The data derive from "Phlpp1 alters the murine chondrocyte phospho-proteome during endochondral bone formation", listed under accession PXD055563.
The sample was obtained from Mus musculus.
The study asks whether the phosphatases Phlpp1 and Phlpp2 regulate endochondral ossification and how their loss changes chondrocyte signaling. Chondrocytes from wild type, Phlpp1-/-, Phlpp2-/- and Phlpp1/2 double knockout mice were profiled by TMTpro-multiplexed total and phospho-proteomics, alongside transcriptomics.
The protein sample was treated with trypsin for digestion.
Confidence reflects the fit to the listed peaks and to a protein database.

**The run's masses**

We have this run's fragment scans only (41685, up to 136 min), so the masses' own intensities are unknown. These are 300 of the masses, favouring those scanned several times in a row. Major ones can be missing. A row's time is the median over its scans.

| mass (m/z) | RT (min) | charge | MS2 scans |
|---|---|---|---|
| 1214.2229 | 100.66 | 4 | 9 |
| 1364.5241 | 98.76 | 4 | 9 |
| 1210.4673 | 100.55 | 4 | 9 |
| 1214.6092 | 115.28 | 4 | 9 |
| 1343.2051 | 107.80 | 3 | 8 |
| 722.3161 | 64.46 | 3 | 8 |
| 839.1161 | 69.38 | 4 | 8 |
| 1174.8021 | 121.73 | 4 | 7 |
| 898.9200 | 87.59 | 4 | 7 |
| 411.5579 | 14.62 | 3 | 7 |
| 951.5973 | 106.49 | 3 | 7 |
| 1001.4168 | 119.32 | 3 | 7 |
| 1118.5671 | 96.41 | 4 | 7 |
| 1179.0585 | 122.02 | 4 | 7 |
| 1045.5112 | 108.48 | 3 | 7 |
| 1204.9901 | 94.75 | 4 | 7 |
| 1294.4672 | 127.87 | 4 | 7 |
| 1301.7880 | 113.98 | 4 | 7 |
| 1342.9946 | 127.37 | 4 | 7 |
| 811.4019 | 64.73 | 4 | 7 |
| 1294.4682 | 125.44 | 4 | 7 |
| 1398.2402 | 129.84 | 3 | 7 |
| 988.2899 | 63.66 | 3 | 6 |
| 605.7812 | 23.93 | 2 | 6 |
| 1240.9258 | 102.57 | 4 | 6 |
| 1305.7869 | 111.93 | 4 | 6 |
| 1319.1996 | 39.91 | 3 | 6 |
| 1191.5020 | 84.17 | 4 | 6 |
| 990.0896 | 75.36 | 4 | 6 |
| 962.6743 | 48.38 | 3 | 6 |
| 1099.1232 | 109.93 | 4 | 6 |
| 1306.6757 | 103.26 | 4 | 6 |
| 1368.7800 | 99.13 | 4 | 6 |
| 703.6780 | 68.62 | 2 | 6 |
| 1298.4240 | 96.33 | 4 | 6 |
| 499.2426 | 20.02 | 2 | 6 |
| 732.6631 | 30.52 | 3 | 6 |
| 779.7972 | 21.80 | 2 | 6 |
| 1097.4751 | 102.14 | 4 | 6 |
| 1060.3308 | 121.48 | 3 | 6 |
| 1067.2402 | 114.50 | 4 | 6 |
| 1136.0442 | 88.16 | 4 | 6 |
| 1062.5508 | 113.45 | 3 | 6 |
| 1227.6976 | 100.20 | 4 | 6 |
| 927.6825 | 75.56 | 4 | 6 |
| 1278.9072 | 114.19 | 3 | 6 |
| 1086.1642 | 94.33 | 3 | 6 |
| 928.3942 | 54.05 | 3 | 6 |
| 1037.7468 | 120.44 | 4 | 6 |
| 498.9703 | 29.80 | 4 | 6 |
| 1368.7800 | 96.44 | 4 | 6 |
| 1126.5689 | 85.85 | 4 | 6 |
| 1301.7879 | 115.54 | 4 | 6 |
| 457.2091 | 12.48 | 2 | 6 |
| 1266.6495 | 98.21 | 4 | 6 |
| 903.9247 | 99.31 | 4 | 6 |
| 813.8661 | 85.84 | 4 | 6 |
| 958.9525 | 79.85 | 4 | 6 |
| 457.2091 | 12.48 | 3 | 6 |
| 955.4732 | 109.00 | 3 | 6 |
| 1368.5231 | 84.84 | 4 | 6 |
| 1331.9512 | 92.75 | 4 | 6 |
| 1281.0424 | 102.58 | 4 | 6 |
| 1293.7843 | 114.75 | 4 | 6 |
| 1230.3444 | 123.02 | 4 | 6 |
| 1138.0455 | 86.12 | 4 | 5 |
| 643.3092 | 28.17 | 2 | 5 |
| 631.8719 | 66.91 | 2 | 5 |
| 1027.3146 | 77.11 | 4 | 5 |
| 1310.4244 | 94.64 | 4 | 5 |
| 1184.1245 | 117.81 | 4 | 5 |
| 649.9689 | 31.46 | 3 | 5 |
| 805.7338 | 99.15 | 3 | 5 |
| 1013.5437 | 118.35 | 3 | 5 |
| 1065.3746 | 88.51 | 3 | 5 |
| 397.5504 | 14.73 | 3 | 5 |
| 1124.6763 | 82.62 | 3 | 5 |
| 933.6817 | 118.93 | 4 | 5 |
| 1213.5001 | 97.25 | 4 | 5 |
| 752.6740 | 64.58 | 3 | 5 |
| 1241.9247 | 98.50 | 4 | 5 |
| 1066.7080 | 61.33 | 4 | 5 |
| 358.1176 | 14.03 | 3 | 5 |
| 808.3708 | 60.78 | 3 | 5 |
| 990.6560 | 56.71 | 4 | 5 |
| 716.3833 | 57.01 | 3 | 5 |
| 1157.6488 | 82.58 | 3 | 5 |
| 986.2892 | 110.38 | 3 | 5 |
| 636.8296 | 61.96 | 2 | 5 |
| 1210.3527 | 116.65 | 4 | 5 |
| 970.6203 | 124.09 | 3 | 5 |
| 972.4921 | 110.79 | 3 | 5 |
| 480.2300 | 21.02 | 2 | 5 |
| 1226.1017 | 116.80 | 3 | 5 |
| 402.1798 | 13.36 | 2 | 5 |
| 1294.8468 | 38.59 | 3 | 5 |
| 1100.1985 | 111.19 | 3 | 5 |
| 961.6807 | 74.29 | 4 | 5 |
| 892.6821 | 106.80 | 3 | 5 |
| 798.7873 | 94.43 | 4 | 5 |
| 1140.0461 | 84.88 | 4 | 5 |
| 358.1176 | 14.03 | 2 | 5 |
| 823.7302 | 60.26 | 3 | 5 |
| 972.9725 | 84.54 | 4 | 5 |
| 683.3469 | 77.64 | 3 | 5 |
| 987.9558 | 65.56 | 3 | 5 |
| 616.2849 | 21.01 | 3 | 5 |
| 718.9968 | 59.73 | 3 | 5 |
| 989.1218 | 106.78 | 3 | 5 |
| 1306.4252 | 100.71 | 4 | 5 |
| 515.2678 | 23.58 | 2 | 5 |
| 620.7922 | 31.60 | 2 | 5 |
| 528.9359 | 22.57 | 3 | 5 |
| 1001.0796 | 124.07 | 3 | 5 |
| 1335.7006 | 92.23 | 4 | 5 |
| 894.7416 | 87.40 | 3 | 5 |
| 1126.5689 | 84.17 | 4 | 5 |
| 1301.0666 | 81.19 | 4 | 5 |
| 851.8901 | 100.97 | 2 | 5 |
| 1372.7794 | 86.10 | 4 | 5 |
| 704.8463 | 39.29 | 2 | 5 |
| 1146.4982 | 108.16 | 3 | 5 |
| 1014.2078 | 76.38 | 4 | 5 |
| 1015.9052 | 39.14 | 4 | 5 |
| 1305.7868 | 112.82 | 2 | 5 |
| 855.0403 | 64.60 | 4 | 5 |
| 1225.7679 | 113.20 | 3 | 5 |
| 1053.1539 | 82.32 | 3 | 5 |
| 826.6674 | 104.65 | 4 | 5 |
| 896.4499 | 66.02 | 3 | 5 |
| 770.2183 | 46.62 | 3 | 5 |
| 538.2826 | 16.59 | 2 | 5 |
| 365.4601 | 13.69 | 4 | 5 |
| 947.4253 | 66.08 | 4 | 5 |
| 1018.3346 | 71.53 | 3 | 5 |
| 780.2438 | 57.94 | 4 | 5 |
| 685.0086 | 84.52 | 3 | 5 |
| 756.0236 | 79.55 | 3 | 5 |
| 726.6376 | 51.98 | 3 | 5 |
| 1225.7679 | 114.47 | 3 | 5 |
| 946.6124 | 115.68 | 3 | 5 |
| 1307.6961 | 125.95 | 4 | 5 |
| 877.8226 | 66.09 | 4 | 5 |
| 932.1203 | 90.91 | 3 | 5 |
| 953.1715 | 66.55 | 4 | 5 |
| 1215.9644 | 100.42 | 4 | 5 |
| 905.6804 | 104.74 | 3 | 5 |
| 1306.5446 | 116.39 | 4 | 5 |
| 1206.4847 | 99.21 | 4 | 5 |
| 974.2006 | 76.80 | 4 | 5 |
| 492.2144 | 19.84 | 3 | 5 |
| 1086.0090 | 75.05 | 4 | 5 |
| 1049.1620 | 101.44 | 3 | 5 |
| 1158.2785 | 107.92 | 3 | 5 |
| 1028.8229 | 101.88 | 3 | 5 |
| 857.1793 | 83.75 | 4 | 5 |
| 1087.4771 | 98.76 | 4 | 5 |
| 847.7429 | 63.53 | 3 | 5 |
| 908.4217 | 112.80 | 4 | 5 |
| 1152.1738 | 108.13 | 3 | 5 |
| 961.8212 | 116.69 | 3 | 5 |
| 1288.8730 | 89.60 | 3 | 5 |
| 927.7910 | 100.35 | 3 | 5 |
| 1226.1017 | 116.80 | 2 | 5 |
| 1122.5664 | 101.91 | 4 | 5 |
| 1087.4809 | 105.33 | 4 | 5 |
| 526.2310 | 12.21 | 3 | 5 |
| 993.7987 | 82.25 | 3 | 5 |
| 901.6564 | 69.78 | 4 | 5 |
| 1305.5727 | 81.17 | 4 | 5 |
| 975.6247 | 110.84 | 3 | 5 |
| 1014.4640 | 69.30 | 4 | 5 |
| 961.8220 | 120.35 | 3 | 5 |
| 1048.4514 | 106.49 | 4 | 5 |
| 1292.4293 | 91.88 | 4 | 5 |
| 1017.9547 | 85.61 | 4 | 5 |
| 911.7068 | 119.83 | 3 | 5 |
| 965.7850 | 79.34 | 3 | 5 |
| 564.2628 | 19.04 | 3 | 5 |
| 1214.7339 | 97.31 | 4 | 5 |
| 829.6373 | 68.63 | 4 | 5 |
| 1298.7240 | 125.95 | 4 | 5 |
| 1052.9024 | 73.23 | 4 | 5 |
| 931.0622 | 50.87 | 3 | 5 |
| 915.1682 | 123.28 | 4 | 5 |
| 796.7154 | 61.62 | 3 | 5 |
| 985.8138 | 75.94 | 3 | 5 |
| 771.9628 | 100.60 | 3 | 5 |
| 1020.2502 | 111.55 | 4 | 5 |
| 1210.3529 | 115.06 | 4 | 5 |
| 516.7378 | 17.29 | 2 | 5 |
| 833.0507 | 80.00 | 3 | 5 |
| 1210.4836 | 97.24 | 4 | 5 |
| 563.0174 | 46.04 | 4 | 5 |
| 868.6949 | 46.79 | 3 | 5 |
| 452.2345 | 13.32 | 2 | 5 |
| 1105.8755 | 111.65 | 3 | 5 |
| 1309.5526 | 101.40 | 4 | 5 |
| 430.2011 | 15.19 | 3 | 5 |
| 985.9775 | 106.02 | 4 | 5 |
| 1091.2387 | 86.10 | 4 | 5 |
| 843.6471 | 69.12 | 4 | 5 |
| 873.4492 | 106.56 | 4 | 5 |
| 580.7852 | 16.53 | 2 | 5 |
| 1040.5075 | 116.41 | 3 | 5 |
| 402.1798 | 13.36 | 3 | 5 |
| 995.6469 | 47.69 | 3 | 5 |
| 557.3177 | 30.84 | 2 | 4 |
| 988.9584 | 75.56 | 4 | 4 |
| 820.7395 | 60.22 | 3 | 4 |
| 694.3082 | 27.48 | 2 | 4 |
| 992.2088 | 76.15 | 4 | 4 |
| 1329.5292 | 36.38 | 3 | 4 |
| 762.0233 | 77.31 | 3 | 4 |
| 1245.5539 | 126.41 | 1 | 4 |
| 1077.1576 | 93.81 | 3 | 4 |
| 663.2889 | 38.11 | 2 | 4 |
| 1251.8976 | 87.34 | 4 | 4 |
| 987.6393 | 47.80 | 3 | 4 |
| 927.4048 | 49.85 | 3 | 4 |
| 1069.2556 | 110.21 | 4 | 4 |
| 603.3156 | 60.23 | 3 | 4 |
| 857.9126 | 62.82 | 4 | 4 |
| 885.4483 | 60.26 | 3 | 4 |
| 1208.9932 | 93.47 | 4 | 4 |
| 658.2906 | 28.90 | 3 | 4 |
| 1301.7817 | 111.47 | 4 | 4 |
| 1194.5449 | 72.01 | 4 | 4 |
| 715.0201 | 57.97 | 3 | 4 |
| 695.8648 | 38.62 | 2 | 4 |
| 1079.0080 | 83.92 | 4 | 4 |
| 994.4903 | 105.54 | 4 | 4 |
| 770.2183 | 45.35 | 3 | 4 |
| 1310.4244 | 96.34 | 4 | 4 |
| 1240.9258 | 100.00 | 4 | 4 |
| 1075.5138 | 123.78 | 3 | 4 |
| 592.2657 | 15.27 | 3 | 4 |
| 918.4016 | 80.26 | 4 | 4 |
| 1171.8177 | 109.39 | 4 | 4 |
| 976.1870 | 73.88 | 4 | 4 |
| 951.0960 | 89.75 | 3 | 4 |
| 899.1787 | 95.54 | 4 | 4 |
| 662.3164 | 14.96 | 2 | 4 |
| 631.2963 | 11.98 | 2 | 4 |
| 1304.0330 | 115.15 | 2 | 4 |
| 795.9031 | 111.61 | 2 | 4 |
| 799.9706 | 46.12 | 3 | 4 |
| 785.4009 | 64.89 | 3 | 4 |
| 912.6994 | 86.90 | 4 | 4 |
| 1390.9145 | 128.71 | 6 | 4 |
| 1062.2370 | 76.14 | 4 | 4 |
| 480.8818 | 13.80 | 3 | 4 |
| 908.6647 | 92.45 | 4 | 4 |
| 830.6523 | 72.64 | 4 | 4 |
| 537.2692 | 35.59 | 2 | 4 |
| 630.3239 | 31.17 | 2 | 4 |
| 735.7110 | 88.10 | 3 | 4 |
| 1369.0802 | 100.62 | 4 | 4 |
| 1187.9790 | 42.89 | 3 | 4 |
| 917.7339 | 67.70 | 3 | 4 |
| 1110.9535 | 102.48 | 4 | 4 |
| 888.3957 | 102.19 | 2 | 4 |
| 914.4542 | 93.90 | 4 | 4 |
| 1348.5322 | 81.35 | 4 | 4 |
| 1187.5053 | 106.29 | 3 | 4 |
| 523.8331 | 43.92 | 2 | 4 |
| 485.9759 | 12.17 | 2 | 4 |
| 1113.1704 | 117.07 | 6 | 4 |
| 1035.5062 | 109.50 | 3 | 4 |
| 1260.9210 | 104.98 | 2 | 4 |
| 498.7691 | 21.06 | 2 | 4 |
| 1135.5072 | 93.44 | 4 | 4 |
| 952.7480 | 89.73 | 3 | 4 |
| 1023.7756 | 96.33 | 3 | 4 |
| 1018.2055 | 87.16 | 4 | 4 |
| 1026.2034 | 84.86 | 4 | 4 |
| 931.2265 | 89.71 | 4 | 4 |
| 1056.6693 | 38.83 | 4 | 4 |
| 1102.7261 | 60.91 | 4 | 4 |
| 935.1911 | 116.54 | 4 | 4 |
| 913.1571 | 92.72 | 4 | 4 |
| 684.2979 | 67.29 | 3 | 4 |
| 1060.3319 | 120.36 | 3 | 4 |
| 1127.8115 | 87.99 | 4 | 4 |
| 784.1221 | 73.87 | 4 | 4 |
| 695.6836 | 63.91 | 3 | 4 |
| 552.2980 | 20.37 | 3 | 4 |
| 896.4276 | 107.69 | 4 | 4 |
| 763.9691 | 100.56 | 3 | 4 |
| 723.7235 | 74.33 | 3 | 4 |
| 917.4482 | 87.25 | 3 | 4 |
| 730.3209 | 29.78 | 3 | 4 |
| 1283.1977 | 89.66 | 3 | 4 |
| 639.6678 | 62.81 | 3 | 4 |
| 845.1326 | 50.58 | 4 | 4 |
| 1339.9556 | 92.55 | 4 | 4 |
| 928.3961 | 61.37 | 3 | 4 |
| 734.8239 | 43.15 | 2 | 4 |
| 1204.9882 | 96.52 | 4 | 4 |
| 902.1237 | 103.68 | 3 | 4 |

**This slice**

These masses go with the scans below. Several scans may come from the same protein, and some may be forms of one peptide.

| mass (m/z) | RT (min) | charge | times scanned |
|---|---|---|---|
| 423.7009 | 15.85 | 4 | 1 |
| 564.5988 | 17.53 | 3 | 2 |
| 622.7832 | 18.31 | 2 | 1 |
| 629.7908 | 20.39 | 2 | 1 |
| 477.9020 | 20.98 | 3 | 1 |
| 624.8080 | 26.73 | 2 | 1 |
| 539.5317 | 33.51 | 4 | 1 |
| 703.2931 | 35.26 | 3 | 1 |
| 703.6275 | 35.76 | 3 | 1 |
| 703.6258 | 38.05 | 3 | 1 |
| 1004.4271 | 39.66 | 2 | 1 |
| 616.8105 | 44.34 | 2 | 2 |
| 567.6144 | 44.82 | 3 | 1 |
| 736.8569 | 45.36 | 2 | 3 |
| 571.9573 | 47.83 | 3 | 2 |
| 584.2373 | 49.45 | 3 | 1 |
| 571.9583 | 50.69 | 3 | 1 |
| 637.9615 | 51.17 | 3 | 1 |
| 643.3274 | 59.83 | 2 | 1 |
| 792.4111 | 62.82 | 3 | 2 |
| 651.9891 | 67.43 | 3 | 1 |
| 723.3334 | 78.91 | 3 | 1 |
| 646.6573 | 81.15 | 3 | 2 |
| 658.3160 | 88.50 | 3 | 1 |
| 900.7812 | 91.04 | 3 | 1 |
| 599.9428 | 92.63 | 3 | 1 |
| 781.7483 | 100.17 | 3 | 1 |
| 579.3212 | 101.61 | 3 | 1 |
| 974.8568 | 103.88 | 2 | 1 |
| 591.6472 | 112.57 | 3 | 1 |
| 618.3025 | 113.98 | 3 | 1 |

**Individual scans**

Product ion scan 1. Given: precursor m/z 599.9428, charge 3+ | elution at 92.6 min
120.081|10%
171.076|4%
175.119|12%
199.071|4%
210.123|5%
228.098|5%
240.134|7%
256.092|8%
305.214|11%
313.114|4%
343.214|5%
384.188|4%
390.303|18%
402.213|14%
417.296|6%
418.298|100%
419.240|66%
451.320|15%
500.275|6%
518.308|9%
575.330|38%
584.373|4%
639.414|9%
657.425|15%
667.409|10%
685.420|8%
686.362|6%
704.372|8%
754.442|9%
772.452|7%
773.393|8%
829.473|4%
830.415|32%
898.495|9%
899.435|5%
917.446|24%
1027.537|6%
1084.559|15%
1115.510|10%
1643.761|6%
Peptide call: (+304.21)-LPS(+79.97)TSGS(+79.97)EGVPFR (0.85); alternatively (+304.21)-LPST(+79.97)SGS(+79.97)EGVPFR (0.15)
These differ only in where the modification sits.
From: Ephrin type-A receptor 2 (Epha2, Q03145)
Identified fragments for the leading candidate:
418.298  b1
419.240  y3
575.330  y5
830.415  y8-H3PO4
917.446  y9-H3PO4
390.303  a1
402.213  y3-NH3
175.119  y1
305.214  cleaved tag
120.081  imm F
518.308  y4
773.393  y7-H3PO4
704.372  y6
685.420  b4-H3PO4
772.452  b5-H3PO4
686.362  y6-H2O
210.123  y3^2
584.373  b3-H3PO4
829.473  b6-H3PO4

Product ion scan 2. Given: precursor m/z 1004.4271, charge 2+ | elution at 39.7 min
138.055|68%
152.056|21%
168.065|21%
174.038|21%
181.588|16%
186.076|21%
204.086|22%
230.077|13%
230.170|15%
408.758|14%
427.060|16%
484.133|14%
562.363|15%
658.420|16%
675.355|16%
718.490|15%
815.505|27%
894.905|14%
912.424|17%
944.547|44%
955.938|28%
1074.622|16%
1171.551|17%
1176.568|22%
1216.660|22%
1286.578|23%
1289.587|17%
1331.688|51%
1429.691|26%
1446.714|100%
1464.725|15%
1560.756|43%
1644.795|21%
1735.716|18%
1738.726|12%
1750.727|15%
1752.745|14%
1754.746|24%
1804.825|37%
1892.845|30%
Peptide call: (+304.21)-TRLAS(+79.97)ESANDDNEDS (0.85); alternatively (+304.21)-TRLASES(+79.97)ANDDNEDS (0.10)
These differ only in where the modification sits.
From: Hepatoma-derived growth factor-related protein 2 (Hdgfl2, Q3UMU9)
Identified fragments for the leading candidate:
1446.714  b11-H3PO4
1331.688  b10-H3PO4
944.547  b6-H3PO4
1560.756  b12-H3PO4
1804.825  b14-H3PO4
815.505  b5-H3PO4
1429.691  b10
1216.660  b9-H3PO4
658.420  b3-NH3
562.363  b2

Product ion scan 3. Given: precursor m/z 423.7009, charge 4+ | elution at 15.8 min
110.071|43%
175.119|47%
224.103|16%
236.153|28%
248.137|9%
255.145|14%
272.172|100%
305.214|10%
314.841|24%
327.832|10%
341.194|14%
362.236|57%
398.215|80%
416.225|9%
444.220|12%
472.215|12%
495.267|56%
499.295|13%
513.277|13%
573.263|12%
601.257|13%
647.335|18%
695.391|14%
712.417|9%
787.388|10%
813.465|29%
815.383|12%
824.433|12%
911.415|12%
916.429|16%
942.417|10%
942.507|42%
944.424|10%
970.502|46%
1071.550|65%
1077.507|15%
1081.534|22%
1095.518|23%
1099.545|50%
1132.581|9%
Peptide call: (+304.21)-GHGREEEPGS(+79.97)PR (0.99)
From: Tumor suppressor candidate gene 1 protein homolog (Tusc1, Q673H1)
Identified fragments:
272.172  y2
398.215  y4-H3PO4
1071.550  a7
362.236  b1
495.267  y5-H3PO4
1099.545  b7
175.119  y1
970.502  b6
110.071  imm H
942.507  a6
1095.518  y10-H3PO4
1081.534  b7-H2O
341.194  y3-H3PO4
255.145  y2-NH3
695.391  b4-NH3
499.295  b2
472.215  int GREE
824.433  b5-NH3
305.214  cleaved tag
712.417  b4
248.137  y5-H3PO4^2

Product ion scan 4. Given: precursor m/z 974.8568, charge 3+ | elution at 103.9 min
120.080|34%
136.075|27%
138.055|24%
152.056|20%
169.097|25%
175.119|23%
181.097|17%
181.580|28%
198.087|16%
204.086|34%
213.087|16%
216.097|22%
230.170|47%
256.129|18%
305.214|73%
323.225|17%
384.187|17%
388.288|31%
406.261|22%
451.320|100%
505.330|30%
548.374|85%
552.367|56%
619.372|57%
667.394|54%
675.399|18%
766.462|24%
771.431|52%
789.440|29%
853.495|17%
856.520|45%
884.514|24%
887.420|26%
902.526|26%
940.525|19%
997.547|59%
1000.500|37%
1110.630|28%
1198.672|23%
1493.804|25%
Peptide call: (+304.21)-TVTS(+79.97)GGIQSVLPASQLGSSVDTK(+304.21) picked at isotope +2 (0.65); alternatively (+304.21)-TVT(+79.97)SGGIQSVLPASQLGSSVDTK(+304.21) picked at isotope +2 (0.35)
These differ only in where the modification sits.
From: Rab11 family-interacting protein 5 (Rab11fip5, Q6ZQ33)
Identified fragments for the leading candidate:
451.320  y1
305.214  cleaved tag
997.547  y7
552.367  y2
667.394  y3
1000.500  b7
505.330  b2
789.440  b6-H3PO4
1110.630  y8
902.526  b7-H3PO4
887.420  b6
1493.804  y12
169.097  int PA
766.462  y4
216.097  int QS
406.261  b1
940.525  y6
675.399  b4-H3PO4
256.129  int PAS
384.187  int PASQ
853.495  y5
198.087  int QS-H2O

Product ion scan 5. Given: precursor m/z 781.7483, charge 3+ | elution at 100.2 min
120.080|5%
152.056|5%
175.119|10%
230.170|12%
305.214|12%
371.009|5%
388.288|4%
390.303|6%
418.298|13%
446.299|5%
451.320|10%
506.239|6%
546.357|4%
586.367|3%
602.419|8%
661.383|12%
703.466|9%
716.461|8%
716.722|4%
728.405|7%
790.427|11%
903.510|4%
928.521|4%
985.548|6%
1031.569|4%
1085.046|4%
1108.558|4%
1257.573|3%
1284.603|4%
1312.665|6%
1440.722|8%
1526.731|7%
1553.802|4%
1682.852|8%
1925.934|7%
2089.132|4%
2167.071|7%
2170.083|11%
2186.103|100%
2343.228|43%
Peptide call: (+304.21)-LQDEIQNMK(+304.21)EEMAR (0.99)
From: Vimentin (Vim, P20152)
Identified fragments:
2343.228  precursor
418.298  b1
305.214  cleaved tag
661.383  b3
790.427  b4
175.119  y1
1682.852  y11
1440.722  y9
1925.934  y13
1312.665  y8
390.303  a1
506.239  y4
1553.802  y10
546.357  b2
1031.569  b6
903.510  b5

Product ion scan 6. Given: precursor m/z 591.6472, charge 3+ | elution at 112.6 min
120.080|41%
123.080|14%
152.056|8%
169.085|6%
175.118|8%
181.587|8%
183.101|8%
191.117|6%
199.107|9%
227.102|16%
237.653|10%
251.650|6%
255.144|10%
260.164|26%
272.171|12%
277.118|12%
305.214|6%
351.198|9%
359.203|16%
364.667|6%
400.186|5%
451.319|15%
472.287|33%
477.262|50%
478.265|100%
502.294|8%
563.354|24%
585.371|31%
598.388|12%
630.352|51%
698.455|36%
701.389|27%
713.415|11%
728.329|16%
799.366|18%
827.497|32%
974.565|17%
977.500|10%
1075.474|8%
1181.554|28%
Peptide call: (+304.21)-AS(+79.97)GQAFELILSPR (0.99)
From: Stathmin (Stmn1, P54227)
Identified fragments:
630.352  b4-H3PO4
120.080  imm F
698.455  y6
472.287  y4
827.497  y7
585.371  y5
701.389  b5-H3PO4
799.366  b5
974.565  y8
359.203  y3
728.329  b4
277.118  int FE
272.171  y2
255.144  y2-NH3
977.500  b7-H3PO4
502.294  b3-H3PO4
175.118  y1
1075.474  b7
305.214  cleaved tag

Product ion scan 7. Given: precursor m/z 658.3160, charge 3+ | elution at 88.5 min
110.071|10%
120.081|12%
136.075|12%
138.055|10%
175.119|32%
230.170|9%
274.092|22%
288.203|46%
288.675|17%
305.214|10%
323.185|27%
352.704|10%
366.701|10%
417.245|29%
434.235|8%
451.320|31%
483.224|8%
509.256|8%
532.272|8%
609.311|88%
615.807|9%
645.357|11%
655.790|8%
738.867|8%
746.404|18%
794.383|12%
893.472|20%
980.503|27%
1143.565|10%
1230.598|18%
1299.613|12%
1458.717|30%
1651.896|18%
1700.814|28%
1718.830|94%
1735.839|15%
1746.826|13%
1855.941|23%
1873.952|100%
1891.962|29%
Peptide call: (+304.21)-RDSS(+79.97)YSFTLDELR (0.95); alternatively (+304.21)-RDS(+79.97)SYSFTLDELR (0.05)
These differ only in where the modification sits.
From: Melanotransferrin (Meltf, Q9R0R1)
Identified fragments for the leading candidate:
288.203  y2
175.119  y1
1458.717  b10-H3PO4
417.245  y3
323.185  y5^2
980.503  y8
893.472  y7
746.404  y6
1230.598  b8-H3PO4
288.675  b2^2
120.081  imm F
136.075  imm Y
794.383  b11-H3PO4^2
1299.613  y11-H3PO4
645.357  y5
366.701  b4-H3PO4^2
305.214  cleaved tag
1143.565  y9
615.807  b8-H3PO4^2
655.790  y10^2
532.272  y4

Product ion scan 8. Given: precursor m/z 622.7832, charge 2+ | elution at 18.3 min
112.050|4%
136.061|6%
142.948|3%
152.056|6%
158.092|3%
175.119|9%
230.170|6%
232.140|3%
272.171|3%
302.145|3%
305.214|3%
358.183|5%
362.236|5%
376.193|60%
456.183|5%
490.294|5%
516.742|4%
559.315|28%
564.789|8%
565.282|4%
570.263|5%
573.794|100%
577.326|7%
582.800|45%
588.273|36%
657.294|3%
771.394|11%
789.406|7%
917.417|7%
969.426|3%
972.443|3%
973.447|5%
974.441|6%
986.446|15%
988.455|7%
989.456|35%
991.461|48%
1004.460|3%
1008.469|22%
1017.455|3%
Peptide call: (+304.21)-GQS(+79.97)PDGSGR (0.99)
From: Truncated profilaggrin/filaggrin flaky tail mutant form (Flg, C1KG51), a common contaminant
Identified fragments:
573.794  precursor-H3PO4^2
376.193  y4
588.273  y6
559.315  b3-H3PO4
771.394  b5-H3PO4
175.119  y1
362.236  b1
490.294  b2
358.183  y4-H2O
570.263  y6-H2O
158.092  y1-NH3
305.214  cleaved tag
232.140  y2
302.145  y3-NH3
657.294  b3

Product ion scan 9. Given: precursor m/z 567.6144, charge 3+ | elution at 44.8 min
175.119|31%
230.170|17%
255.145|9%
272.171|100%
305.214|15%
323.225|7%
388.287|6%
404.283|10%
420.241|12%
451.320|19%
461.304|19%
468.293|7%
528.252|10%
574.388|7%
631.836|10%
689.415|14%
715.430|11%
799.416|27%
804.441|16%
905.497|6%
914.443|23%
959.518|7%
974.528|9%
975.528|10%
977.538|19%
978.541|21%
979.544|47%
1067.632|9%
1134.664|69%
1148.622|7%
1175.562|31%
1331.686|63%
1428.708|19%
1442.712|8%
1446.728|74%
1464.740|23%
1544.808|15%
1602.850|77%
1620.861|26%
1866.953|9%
Peptide call: (+304.21)-VGIDDTSRNS(+79.97)PR (0.99)
From: Copper-transporting ATPase 1 (Atp7a, Q64430)
Identified fragments:
272.171  y2
1331.686  b10-H3PO4
175.119  y1
799.416  y7-H3PO4
914.443  y8-H3PO4
461.304  b2
804.441  b5
305.214  cleaved tag
689.415  b4
404.283  b1
631.836  b9^2
255.145  y2-NH3
1148.622  b8
574.388  b3
905.497  b6

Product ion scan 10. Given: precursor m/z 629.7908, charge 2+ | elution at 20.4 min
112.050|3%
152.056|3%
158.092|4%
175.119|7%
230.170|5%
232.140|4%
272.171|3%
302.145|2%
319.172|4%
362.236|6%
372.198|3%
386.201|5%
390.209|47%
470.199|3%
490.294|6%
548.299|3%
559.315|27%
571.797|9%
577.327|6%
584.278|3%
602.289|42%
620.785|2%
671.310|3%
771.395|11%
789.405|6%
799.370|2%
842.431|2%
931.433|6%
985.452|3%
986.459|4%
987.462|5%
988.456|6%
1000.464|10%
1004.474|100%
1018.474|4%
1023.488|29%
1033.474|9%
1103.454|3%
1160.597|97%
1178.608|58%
Peptide call: (+304.21)-GQS(+79.97)PDASGR (0.99)
From: Truncated profilaggrin/filaggrin flaky tail mutant form (Flg, C1KG51), a common contaminant
Identified fragments:
390.209  y4
602.289  y6
559.315  b3-H3PO4
771.395  b5-H3PO4
175.119  y1
362.236  b1
490.294  b2
158.092  y1-NH3
319.172  y3
232.140  y2
671.310  y7-H3PO4
584.278  y6-H2O
372.198  y4-H2O
302.145  y3-NH3
620.785  precursor-H2O^2
842.431  b6-H3PO4
799.370  y8-H3PO4

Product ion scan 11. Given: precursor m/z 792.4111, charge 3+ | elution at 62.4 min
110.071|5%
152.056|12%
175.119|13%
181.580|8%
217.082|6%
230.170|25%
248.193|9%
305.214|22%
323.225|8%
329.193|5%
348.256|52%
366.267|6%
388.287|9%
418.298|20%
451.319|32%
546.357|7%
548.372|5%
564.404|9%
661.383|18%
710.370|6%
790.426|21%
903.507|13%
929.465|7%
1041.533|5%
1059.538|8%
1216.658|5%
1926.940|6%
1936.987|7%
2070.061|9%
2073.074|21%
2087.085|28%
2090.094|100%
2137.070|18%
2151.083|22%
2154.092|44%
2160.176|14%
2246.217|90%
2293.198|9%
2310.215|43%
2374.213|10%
Relative to scan 5, the neutral mass is about 31.99 Da heavier. Shared peaks include that scan's b1, b2, b3, b4, b5 and y1.
Peptide call: (+304.21)-LQDEIQNM(+15.99)K(+304.21)EEM(+15.99)AR (0.90)
From: Vimentin (Vim, P20152)
Identified fragments:
305.214  cleaved tag
790.426  b4
418.298  b1
661.383  b3
903.507  b5
175.119  y1
546.357  b2
329.193  y3-CH4SO

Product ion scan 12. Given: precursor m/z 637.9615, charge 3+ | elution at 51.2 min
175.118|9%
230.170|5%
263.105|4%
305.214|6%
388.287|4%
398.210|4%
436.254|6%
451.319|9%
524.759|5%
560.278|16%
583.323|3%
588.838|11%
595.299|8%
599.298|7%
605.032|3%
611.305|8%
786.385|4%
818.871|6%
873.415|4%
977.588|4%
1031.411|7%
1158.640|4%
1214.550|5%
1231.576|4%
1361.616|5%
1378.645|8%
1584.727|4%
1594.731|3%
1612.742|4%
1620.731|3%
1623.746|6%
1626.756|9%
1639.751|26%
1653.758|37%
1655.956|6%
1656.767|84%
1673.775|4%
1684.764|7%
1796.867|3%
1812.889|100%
Peptide call: (+304.21)-MFGGS(+79.97)GTSSRPSSNR (0.90)
From: Vimentin (Vim, P20152)
Identified fragments:
560.278  y5
175.118  y1
1378.645  y14-H3PO4
305.214  cleaved tag
436.254  b1
524.759  y10^2
873.415  y8-NH3
1231.576  y13-H3PO4
786.385  y7-NH3
583.323  b2

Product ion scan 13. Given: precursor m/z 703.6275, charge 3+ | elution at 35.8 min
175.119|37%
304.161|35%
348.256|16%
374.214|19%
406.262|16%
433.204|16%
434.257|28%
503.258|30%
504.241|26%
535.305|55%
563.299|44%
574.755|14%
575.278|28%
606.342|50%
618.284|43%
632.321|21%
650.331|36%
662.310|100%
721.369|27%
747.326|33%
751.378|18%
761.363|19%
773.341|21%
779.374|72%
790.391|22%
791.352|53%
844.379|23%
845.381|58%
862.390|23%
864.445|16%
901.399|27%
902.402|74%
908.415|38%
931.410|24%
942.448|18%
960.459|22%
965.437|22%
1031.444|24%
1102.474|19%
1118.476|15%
Peptide call: (+304.21)-EESEEGNS(+79.97)AESAAEER picked at isotope +1 (0.99)
From: DNA (cytosine-5)-methyltransferase 1 (Dnmt1, P13864)
Identified fragments:
662.310  y6
779.374  b4
845.381  y8-H2O isotope
535.305  a2
791.352  y7
563.299  b2
908.415  b5
175.119  y1
650.331  b3
304.161  y2
575.278  y5
434.257  b1
504.241  y4
931.410  y9-H3PO4
844.379  y8-H2O
862.390  y8
965.437  b6
773.341  y7-H2O
632.321  b3-H2O
1102.474  y11-H3PO4
761.363  b4-H2O
751.378  a4
433.204  y3
406.262  a1

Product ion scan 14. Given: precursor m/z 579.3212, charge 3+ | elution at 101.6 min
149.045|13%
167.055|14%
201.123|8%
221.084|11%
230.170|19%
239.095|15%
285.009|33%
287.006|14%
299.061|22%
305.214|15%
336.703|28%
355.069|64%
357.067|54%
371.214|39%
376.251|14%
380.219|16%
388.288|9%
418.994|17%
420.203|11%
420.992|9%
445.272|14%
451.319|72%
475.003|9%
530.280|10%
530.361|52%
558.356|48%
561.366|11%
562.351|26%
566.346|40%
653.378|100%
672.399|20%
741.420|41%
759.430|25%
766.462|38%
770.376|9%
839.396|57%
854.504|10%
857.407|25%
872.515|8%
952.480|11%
Peptide call: (+304.21)-AS(+79.97)INSLLSDK(+304.21) (0.99)
From: Copper-transporting ATPase 1 (Atp7a, Q64430)
Identified fragments:
653.378  y3
451.319  y1
839.396  b5-H2O
558.356  b3-H3PO4
566.346  y2
766.462  y4
759.430  b5-H3PO4
857.407  b5
672.399  b4-H3PO4
305.214  cleaved tag
376.251  b1
445.272  b2-H3PO4
952.480  b6-H2O
770.376  b4
201.123  int SL
872.515  b6-H3PO4

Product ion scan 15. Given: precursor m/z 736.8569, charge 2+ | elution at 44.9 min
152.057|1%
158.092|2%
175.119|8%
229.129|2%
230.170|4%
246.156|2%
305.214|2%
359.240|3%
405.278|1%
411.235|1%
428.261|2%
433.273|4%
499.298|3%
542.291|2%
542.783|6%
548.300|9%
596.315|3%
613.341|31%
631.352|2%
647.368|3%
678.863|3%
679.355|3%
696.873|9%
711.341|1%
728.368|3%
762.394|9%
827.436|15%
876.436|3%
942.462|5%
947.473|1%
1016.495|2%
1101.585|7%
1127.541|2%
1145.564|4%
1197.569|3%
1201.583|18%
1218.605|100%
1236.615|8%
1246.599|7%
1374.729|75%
Peptide call: (+304.21)-QDVDNAS(+79.97)LAR (0.99)
From: Vimentin (Vim, P20152)
Identified fragments:
613.341  y6-H3PO4
827.436  y8-H3PO4
762.394  b4
548.300  b2
175.119  y1
942.462  y9-H3PO4
433.273  b1
359.240  y3
876.436  b5
647.368  b3
728.368  y7-H3PO4
499.298  y5-H3PO4
1016.495  b7-H3PO4
246.156  y2
305.214  cleaved tag
428.261  y4-H3PO4
229.129  y2-NH3
158.092  y1-NH3
947.473  b6
405.278  a1

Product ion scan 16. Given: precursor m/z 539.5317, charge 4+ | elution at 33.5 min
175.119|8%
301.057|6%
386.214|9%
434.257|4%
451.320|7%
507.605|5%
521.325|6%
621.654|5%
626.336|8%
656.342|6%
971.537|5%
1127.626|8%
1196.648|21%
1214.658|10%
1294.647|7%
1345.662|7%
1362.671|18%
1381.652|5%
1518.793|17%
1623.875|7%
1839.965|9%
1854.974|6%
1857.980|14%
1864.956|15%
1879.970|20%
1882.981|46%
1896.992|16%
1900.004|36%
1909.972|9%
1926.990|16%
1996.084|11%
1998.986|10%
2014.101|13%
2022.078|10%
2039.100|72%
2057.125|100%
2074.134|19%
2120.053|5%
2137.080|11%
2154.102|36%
Peptide call: (+304.21)-ERRDS(+79.97)GVGASLTRPNR (0.98)
From: StAR-related lipid transfer protein 13 (Stard13, Q923Q2)
Identified fragments:
1196.648  y12-H3PO4
1214.658  b9-H3PO4
386.214  y3
175.119  y1
626.336  y5-NH3
1127.626  y11
1623.875  y15-H3PO4
656.342  y13-H3PO4^2
971.537  y9
1381.652  b10-H2O
434.257  b1

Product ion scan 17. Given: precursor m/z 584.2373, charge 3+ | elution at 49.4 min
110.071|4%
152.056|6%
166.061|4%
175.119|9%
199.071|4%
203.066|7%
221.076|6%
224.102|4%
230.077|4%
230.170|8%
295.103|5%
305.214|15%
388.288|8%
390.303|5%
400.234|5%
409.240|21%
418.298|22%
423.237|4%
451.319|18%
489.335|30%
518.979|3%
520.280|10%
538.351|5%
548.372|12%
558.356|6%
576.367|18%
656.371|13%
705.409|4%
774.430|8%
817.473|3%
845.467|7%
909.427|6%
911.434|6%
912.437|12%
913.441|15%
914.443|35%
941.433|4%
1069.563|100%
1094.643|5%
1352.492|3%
Peptide call: (+304.21)-LASES(+79.97)ANDDNEDS (0.98)
From: Hepatoma-derived growth factor-related protein 2 (Hdgfl2, Q3UMU9)
Identified fragments:
489.335  b2
418.298  b1
576.367  b3
305.214  cleaved tag
548.372  a3
774.430  b5-H3PO4
203.066  y2-H2O
845.467  b6-H3PO4
558.356  b3-H2O
221.076  y2
390.303  a1
705.409  b4

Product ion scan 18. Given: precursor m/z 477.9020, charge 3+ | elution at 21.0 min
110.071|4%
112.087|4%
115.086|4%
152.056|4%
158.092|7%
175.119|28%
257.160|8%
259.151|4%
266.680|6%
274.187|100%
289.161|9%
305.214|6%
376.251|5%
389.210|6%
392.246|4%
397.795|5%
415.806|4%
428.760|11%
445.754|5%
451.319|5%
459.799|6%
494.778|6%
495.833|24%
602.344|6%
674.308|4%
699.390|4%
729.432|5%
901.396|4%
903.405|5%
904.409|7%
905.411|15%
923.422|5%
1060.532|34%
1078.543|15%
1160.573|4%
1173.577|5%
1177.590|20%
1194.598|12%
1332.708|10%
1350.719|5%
Peptide call: (+304.21)-ARQSS(+79.97)EDVR (0.55); alternatively (+304.21)-ARQS(+79.97)SEDVR (0.45)
These differ only in where the modification sits.
From: Ephrin type-A receptor 2 (Epha2, Q03145)
Identified fragments for the leading candidate:
274.187  y2
1060.532  b7-H3PO4
175.119  y1
257.160  y2-NH3
158.092  y1-NH3
266.680  b2^2
305.214  cleaved tag
389.210  y3
729.432  b4-H2O
376.251  b1
674.308  y6-H3PO4
112.087  imm R-NH3

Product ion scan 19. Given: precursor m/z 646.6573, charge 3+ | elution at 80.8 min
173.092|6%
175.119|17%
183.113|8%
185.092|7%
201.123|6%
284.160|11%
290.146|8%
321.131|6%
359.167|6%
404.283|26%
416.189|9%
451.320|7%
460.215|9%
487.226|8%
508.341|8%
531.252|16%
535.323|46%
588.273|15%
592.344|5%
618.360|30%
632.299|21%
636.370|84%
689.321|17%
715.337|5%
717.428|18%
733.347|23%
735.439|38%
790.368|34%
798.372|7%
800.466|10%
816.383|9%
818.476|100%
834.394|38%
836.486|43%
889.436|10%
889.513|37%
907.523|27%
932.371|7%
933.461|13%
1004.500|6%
Peptide call: (+304.21)-VMTVTAVTTTATS(+79.97)DR (0.95); alternatively (+304.21)-VMTVTAVTTTAT(+79.97)SDR (0.05)
These differ only in where the modification sits.
From: Hepatoma-derived growth factor-related protein 2 (Hdgfl2, Q3UMU9)
Identified fragments for the leading candidate:
818.476  b5-H2O
636.370  b3
535.323  b2
836.486  b5
834.394  y8-H3PO4
735.439  b4
889.513  b6-H2O
618.360  b3-H2O
907.523  b6
404.283  b1
733.347  y7-H3PO4
632.299  y6-H3PO4
717.428  b4-H2O
175.119  y1
531.252  y5-H3PO4
933.461  y9-H3PO4
460.215  y4-H3PO4
183.113  int TV-H2O
290.146  y2
932.371  y8
359.167  y3-H3PO4
201.123  int TV
1004.500  y10-H3PO4
173.092  int TA

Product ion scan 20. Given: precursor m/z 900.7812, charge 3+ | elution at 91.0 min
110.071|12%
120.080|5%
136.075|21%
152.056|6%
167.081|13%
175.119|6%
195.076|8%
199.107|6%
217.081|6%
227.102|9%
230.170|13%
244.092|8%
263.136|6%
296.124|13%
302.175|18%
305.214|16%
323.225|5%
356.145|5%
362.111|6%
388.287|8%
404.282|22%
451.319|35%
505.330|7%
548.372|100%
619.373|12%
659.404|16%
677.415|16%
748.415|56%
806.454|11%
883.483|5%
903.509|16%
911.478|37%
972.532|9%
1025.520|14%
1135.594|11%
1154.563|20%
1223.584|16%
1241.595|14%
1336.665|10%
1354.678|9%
Peptide call: (+304.21)-VTNEYNESLLYS(+79.97)PEEPK(+304.21) (0.99)
From: NAD kinase 2, mitochondrial (Nadk2, Q8C5H8)
Identified fragments:
548.372  y2
748.415  b4
911.478  b5
451.319  y1
404.282  b1
136.075  imm Y
1154.563  b7
305.214  cleaved tag
1223.584  b8-H2O
659.404  y3-H2O
903.509  y5
677.415  y3
1025.520  b6
1241.595  b8
619.373  b3
1135.594  y7-H3PO4
806.454  y4
1336.665  b9-H2O
227.102  int PE
972.532  y6-H3PO4
1354.678  b9
244.092  int NE
505.330  b2
199.107  int PE-CO
217.081  int ES
883.483  a5
356.145  int PEE

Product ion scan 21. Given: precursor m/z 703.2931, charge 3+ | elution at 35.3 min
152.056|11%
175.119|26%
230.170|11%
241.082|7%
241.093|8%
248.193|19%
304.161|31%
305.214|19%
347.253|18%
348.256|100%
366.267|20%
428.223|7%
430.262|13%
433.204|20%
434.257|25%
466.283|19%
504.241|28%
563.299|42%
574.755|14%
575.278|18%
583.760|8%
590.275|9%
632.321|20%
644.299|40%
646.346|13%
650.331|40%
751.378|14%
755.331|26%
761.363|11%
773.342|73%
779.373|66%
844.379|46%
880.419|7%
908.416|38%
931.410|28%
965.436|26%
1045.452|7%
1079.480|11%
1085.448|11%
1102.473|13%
Peptide call: (+304.21)-EESEEGNSAES(+79.97)AAEER (0.99)
From: DNA (cytosine-5)-methyltransferase 1 (Dnmt1, P13864)
Identified fragments:
773.342  y7-H3PO4
779.373  b4
844.379  y8-H3PO4
563.299  b2
650.331  b3
644.299  y6-H3PO4
908.416  b5
304.161  y2
504.241  y4
931.410  y9-H3PO4
175.119  y1
965.436  b6
434.257  b1
632.321  b3-H2O
433.204  y3
305.214  cleaved tag
575.278  y5
751.378  a4
1102.473  y11-H3PO4
761.363  b4-H2O
1079.480  b7
1045.452  y10-H3PO4
880.419  a5

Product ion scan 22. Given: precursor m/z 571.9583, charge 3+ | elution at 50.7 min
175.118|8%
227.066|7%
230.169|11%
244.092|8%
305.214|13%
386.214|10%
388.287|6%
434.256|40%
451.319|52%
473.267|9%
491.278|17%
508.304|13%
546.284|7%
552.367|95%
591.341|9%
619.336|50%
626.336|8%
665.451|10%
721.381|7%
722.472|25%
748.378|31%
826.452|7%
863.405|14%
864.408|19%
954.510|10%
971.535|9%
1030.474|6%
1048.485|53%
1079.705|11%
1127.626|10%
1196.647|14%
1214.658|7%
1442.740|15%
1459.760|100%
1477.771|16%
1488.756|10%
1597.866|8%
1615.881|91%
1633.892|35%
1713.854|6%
Relative to scan 16, the neutral mass is about 441.24 Da lighter. The peaks in common include that scan's y1, y3, y9 and y11.
Peptide call: (+304.21)-DS(+79.97)GVGASLTRPNR (0.90)
From: StAR-related lipid transfer protein 13 (Stard13, Q923Q2)
Identified fragments:
1196.647  y12-H3PO4
305.214  cleaved tag
954.510  y9-NH3
386.214  y3
1127.626  y11
971.535  y9
626.336  y5-NH3
175.118  y1
826.452  y7-NH3
546.284  b3-H3PO4
721.381  b12-H3PO4^2
1713.854  precursor
Probable second peptide in the scan: (+304.21)-EGQEDQGLTK(+304.21), 3+, precursor 571.65. Ions: y1 451.319, b2 491.278, y2 552.367, b3 619.336, y3 665.451, y4 722.472, b4 748.378, b5 863.405, b7 1048.485

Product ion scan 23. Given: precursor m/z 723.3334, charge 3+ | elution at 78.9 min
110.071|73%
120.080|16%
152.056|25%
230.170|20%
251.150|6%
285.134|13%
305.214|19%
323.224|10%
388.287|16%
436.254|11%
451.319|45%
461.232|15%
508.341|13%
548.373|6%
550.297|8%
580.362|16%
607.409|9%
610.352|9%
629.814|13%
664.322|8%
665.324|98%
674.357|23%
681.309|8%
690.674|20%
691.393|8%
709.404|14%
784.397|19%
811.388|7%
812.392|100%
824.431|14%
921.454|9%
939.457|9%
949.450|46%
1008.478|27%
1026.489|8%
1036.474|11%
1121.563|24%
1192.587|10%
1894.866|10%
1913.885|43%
Peptide call: (+304.21)-MNDFHIS(+79.97)DDEEK(+304.21) (0.99)
From: Microtubule-associated protein 9 (Map9, Q3TRR0)
Identified fragments:
812.392  b4
665.324  b3
110.071  imm H
949.450  b5
451.319  y1
1008.478  y6-H3PO4
1121.563  y7-H3PO4
690.674  precursor-H3PO4^3
784.397  a4
305.214  cleaved tag
580.362  y2
120.080  imm F
461.232  y5-H2O^2
824.431  y4
709.404  y3
285.134  int FH
629.814  y8-H3PO4^2
436.254  b1
921.454  y5-H2O
939.457  y5
681.309  b9-H3PO4^2
691.393  y3-H2O
550.297  b2
251.150  int HI

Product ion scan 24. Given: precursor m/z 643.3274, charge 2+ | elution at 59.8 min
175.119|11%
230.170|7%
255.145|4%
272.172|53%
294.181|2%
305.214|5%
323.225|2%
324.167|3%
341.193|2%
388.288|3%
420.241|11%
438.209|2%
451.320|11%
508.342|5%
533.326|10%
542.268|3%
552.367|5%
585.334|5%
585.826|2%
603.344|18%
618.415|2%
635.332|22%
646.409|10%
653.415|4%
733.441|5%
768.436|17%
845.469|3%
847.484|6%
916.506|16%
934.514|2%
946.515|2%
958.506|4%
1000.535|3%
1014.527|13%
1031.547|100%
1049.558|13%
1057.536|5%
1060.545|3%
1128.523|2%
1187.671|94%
Peptide call: (+304.21)-DLISNS(+79.97)PR (0.99)
From: DNA-directed RNA polymerase II subunit RPB3 (Polr2c, P97760)
Identified fragments:
272.172  y2
768.436  y7-H3PO4
916.506  b6-H3PO4
420.241  b1
175.119  y1
646.409  b3
533.326  b2
847.484  b5
305.214  cleaved tag
733.441  b4
255.145  y2-NH3
542.268  y5-H3PO4
618.415  a3
341.193  y3-H3PO4

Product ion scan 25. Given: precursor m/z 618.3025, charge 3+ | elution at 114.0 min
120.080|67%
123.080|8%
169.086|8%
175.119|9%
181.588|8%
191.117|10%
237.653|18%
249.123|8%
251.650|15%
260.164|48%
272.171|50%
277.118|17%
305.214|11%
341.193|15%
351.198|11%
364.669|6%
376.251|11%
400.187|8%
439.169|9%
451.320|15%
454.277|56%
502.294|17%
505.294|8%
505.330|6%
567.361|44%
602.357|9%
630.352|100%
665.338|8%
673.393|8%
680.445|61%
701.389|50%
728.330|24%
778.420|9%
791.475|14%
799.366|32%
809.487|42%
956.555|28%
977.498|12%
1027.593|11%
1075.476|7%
Relative to scan 6, the neutral mass is about 79.97 Da heavier. Recurring here: scan 6's b4, b5, b7, y1 and y2. Shifted by that mass: that scan's y3 to 439.169, y5 to 665.338, y6 to 778.420.
Peptide call: (+304.21)-AS(+79.97)GQAFELILS(+79.97)PR (0.99)
From: Stathmin (Stmn1, P54227)
Identified fragments:
630.352  b4-H3PO4
120.080  imm F
680.445  y6-H3PO4
454.277  y4-H3PO4
272.171  y2
701.389  b5-H3PO4
567.361  y5-H3PO4
809.487  y7-H3PO4
799.366  b5
956.555  y8-H3PO4
728.330  b4
277.118  int FE
502.294  b3-H3PO4
341.193  y3-H3PO4
977.498  b7-H3PO4
1027.593  y9-H3PO4
305.214  cleaved tag
376.251  b1
175.119  y1
778.420  y6
439.169  y3
249.123  int FE-CO
665.338  y5
1075.476  b7

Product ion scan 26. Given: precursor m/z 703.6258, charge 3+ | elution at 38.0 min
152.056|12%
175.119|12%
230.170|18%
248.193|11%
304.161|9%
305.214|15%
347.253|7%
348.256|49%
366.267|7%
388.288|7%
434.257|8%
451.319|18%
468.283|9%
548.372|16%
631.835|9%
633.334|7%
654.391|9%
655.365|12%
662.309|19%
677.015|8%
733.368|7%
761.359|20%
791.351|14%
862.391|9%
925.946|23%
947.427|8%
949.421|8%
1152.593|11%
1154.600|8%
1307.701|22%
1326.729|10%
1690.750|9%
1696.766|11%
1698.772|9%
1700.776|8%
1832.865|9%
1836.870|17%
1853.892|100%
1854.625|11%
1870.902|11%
Peptide call: (+304.21)-EES(+79.97)EEGNSAESAAEER picked at isotope +1 (0.98)
From: DNA (cytosine-5)-methyltransferase 1 (Dnmt1, P13864)
Identified fragments:
761.359  b4-H3PO4
662.309  y6
305.214  cleaved tag
791.351  y7
175.119  y1
304.161  y2
862.391  y8
434.257  b1
947.427  b6-H3PO4
949.421  y9

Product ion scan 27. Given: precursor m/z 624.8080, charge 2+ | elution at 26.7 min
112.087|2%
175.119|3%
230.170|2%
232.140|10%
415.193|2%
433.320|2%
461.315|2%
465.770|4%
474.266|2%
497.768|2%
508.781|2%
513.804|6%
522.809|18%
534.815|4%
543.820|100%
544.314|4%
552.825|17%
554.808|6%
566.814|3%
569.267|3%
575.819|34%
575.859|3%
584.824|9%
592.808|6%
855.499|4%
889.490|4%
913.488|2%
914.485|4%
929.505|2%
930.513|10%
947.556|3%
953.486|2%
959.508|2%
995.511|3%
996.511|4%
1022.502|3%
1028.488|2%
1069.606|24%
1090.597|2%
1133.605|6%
Peptide call: (+304.21)-RM(+15.99)S(+79.97)LEGR (0.99)
From: Caspase-8 (Casp8, O89110)
Identified fragments:
575.819  precursor-H3PO4^2
232.140  y2
592.808  precursor-CH4SO^2
175.119  y1
433.320  a1
474.266  y4
461.315  b1
112.087  imm R-NH3

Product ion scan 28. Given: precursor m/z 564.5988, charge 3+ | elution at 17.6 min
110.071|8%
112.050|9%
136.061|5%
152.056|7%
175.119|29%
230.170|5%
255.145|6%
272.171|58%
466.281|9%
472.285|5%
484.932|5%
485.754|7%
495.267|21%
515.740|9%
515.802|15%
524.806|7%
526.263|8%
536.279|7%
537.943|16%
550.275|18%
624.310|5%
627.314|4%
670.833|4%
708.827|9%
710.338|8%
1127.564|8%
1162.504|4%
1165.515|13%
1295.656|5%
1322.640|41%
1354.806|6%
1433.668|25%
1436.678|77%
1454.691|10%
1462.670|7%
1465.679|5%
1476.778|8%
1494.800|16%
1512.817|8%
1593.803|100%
Peptide call: (+304.21)-GHGREEEPGS(+79.97)PR (0.90)
From: Tumor suppressor candidate gene 1 protein homolog (Tusc1, Q673H1)
Identified fragments:
272.171  y2
1322.640  b10-H3PO4
175.119  y1
495.267  y5-H3PO4
550.275  b7^2
110.071  imm H
485.754  b6^2
255.145  y2-NH3
624.310  y6-H3PO4
627.314  b9^2

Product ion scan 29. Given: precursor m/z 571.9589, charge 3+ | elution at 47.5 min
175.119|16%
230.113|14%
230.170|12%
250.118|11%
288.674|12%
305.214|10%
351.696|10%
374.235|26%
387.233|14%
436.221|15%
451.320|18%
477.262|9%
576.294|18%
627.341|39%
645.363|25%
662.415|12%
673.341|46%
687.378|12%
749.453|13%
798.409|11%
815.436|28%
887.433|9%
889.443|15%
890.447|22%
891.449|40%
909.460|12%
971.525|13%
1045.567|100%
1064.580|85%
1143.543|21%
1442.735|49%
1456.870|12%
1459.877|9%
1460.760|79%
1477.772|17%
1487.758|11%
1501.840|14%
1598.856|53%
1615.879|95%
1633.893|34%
Peptide call: (+304.21)-RDS(+79.97)GVGASLTRPN (0.90)
From: StAR-related lipid transfer protein 13 (Stard13, Q923Q2)
Identified fragments:
815.436  y8
645.363  b3-H3PO4
230.113  y2
971.525  y10
687.378  y6
288.674  b2^2
798.409  y8-NH3
351.696  b4-H3PO4^2
305.214  cleaved tag
477.262  y10-H2O^2

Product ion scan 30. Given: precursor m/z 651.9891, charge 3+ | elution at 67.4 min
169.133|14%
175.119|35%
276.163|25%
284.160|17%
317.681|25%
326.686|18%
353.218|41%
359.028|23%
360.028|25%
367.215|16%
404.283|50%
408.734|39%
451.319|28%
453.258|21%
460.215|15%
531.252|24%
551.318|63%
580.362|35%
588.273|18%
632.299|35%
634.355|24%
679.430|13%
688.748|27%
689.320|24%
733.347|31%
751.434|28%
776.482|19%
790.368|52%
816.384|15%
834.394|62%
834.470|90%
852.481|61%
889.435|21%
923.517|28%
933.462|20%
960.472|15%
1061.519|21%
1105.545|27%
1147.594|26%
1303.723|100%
Compared with scan 19, the neutral mass is about 16.00 Da heavier. Recurring here: that scan's b1 and y1. Moved by the same mass: scan 19's b2 to 551.318, b4 to 751.434, b5 to 852.481, b6 to 923.517.
Peptide call: (+304.21)-VM(+15.99)TVTAVTTTATS(+79.97)DR (0.70); alternatively (+304.21)-VM(+15.99)TVTAVTTTAT(+79.97)SDR (0.25)
These differ only in where the modification sits.
From: Hepatoma-derived growth factor-related protein 2 (Hdgfl2, Q3UMU9)
Identified fragments for the leading candidate:
834.470  b5-H2O
551.318  b2
834.394  y8-H3PO4
852.481  b5
404.283  b1
632.299  y6-H3PO4
175.119  y1
733.347  y7-H3PO4
751.434  b4
923.517  b6
1105.545  y11-H3PO4
634.355  b3-H2O
531.252  y5-H3PO4
933.462  y9-H3PO4
460.215  y4-H3PO4

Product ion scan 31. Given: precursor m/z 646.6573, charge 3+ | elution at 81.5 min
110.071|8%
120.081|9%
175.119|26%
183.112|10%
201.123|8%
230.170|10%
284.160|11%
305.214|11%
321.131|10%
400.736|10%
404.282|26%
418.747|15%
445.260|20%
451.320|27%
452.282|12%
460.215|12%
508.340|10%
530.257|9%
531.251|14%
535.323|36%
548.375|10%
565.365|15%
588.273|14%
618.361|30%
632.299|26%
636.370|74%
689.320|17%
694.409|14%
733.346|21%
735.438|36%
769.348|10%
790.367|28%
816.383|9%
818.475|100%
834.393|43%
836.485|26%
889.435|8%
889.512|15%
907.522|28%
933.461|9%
Same precursor as scan 19. Shared peaks include that scan's b1, b2, b3, b4, b5, b6 and y1.
Peptide call: (+304.21)-VMTVTAVTTTATS(+79.97)DR (0.75); alternatively (+304.21)-VMTVTAVTTTAT(+79.97)SDR (0.25)
These differ only in where the modification sits.
From: Hepatoma-derived growth factor-related protein 2 (Hdgfl2, Q3UMU9)
Identified fragments for the leading candidate:
818.475  b5-H2O
636.370  b3
834.393  y8-H3PO4
735.438  b4
535.323  b2
618.361  b3-H2O
907.522  b6
404.282  b1
836.485  b5
175.119  y1
632.299  y6-H3PO4
733.346  y7-H3PO4
889.512  b6-H2O
531.251  y5-H3PO4
460.215  y4-H3PO4
305.214  cleaved tag
183.112  int TV-H2O
933.461  y9-H3PO4
201.123  int TV

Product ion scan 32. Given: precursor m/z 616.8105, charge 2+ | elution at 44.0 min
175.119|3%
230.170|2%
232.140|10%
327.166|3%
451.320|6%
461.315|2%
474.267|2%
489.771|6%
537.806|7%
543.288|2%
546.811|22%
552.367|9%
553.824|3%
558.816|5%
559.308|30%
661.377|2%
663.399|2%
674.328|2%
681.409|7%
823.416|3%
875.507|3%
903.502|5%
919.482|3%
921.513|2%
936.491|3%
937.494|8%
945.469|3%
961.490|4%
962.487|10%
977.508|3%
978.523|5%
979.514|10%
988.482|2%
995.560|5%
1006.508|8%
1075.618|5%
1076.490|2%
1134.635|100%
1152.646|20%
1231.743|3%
Against scan 27, the neutral mass is about 15.99 Da lighter. The peaks in common include scan 27's b1, y1, y2 and y4.
Peptide call: (+304.21)-RMS(+79.97)LEGR (0.90)
From: Caspase-8 (Casp8, O89110)
Identified fragments:
232.140  y2
903.502  b5-H3PO4
175.119  y1
543.288  y5-H3PO4
674.328  y6-H3PO4
474.267  y4
661.377  b3-H3PO4
461.315  b1

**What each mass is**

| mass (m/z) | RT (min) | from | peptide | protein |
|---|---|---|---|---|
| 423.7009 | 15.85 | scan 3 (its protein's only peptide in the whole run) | (+304.21)-GHGREEEPGS(+79.97)PR | Tusc1 (rests on one peptide) |
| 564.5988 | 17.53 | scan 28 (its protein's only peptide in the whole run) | (+304.21)-GHGREEEPGS(+79.97)PR | Tusc1 (rests on one peptide) |
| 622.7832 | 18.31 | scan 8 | (+304.21)-GQS(+79.97)PDGSGR | Flg, a contaminant |
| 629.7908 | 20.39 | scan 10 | (+304.21)-GQS(+79.97)PDASGR | Flg, a contaminant |
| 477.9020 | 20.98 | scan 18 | (+304.21)-ARQSS(+79.97)EDVR (site uncertain) | Epha2 |
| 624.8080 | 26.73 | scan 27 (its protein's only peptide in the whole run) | (+304.21)-RM(+15.99)S(+79.97)LEGR | Casp8 (rests on one peptide) |
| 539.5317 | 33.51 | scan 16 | (+304.21)-ERRDS(+79.97)GVGASLTRPNR | Stard13 |
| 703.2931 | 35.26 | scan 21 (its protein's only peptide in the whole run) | (+304.21)-EESEEGNSAES(+79.97)AAEER | Dnmt1 (rests on one peptide) |
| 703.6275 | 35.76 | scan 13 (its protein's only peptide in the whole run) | (+304.21)-EESEEGNS(+79.97)AESAAEER picked at isotope +1 | Dnmt1 (rests on one peptide) |
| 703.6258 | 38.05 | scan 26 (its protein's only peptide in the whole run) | (+304.21)-EES(+79.97)EEGNSAESAAEER picked at isotope +1 | Dnmt1 (rests on one peptide) |
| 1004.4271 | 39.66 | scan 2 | (+304.21)-TRLAS(+79.97)ESANDDNEDS (site uncertain) | Hdgfl2 |
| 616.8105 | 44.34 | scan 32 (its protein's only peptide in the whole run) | (+304.21)-RMS(+79.97)LEGR | Casp8 (rests on one peptide) |
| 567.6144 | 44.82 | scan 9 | (+304.21)-VGIDDTSRNS(+79.97)PR | Atp7a |
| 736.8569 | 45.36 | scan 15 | (+304.21)-QDVDNAS(+79.97)LAR | Vim |
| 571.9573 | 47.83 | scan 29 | (+304.21)-RDS(+79.97)GVGASLTRPN | Stard13 |
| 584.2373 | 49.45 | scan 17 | (+304.21)-LASES(+79.97)ANDDNEDS | Hdgfl2 |
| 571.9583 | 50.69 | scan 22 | (+304.21)-DS(+79.97)GVGASLTRPNR | Stard13 |
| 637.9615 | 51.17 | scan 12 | (+304.21)-MFGGS(+79.97)GTSSRPSSNR | Vim |
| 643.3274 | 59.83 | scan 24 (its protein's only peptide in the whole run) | (+304.21)-DLISNS(+79.97)PR | Polr2c (rests on one peptide) |
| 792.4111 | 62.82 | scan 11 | (+304.21)-LQDEIQNM(+15.99)K(+304.21)EEM(+15.99)AR | Vim |
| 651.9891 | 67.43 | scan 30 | (+304.21)-VM(+15.99)TVTAVTTTATS(+79.97)DR (site uncertain) | Hdgfl2 |
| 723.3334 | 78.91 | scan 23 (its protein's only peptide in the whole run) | (+304.21)-MNDFHIS(+79.97)DDEEK(+304.21) | Map9 (rests on one peptide) |
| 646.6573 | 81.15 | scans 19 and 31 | (+304.21)-VMTVTAVTTTATS(+79.97)DR (site uncertain) | Hdgfl2 |
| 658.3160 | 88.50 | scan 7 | (+304.21)-RDSS(+79.97)YSFTLDELR (site uncertain) | Meltf |
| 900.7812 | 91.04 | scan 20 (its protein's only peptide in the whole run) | (+304.21)-VTNEYNESLLYS(+79.97)PEEPK(+304.21) | Nadk2 (rests on one peptide) |
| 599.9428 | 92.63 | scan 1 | (+304.21)-LPS(+79.97)TSGS(+79.97)EGVPFR (site uncertain) | Epha2 |
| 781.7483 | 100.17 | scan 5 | (+304.21)-LQDEIQNMK(+304.21)EEMAR | Vim |
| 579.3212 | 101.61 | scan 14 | (+304.21)-AS(+79.97)INSLLSDK(+304.21) | Atp7a |
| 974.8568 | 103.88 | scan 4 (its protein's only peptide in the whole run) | (+304.21)-TVTS(+79.97)GGIQSVLPASQLGSSVDTK(+304.21) picked at isotope +2 (site uncertain) | Rab11fip5 (rests on one peptide) |
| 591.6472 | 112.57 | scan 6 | (+304.21)-AS(+79.97)GQAFELILSPR | Stmn1 |
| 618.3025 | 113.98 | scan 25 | (+304.21)-AS(+79.97)GQAFELILS(+79.97)PR | Stmn1 |

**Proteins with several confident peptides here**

- Scans 1 and 18: 2 peptides of Ephrin type-A receptor 2 (Epha2, Q03145). These scans cover residues 568-576 and 896-908 of its 977 residues.
- Scans 2, 17, 19, 30 and 31: 3 peptides of Hepatoma-derived growth factor-related protein 2 (Hdgfl2, Q3UMU9). These scans cover residues 125-139 and 655-669 of its 669 residues.
- Scans 5, 11, 12 and 15: 3 peptides of Vimentin (Vim, P20152). These scans cover residues 14-28, 208-217 and 365-378 of its 466 residues.
- Scans 8 and 10: 2 peptides of Truncated profilaggrin/filaggrin flaky tail mutant form (Flg, C1KG51), a common contaminant. These scans cover residues 302-310 and 553-561 of its 1920 residues.
- Scans 9 and 14: 2 peptides of Copper-transporting ATPase 1 (Atp7a, Q64430). These scans cover residues 1429-1440 and 1453-1462 of its 1491 residues.
- Scans 16, 22 and 29: 3 peptides of StAR-related lipid transfer protein 13 (Stard13, Q923Q2). These scans cover residues 568-583 of its 1113 residues.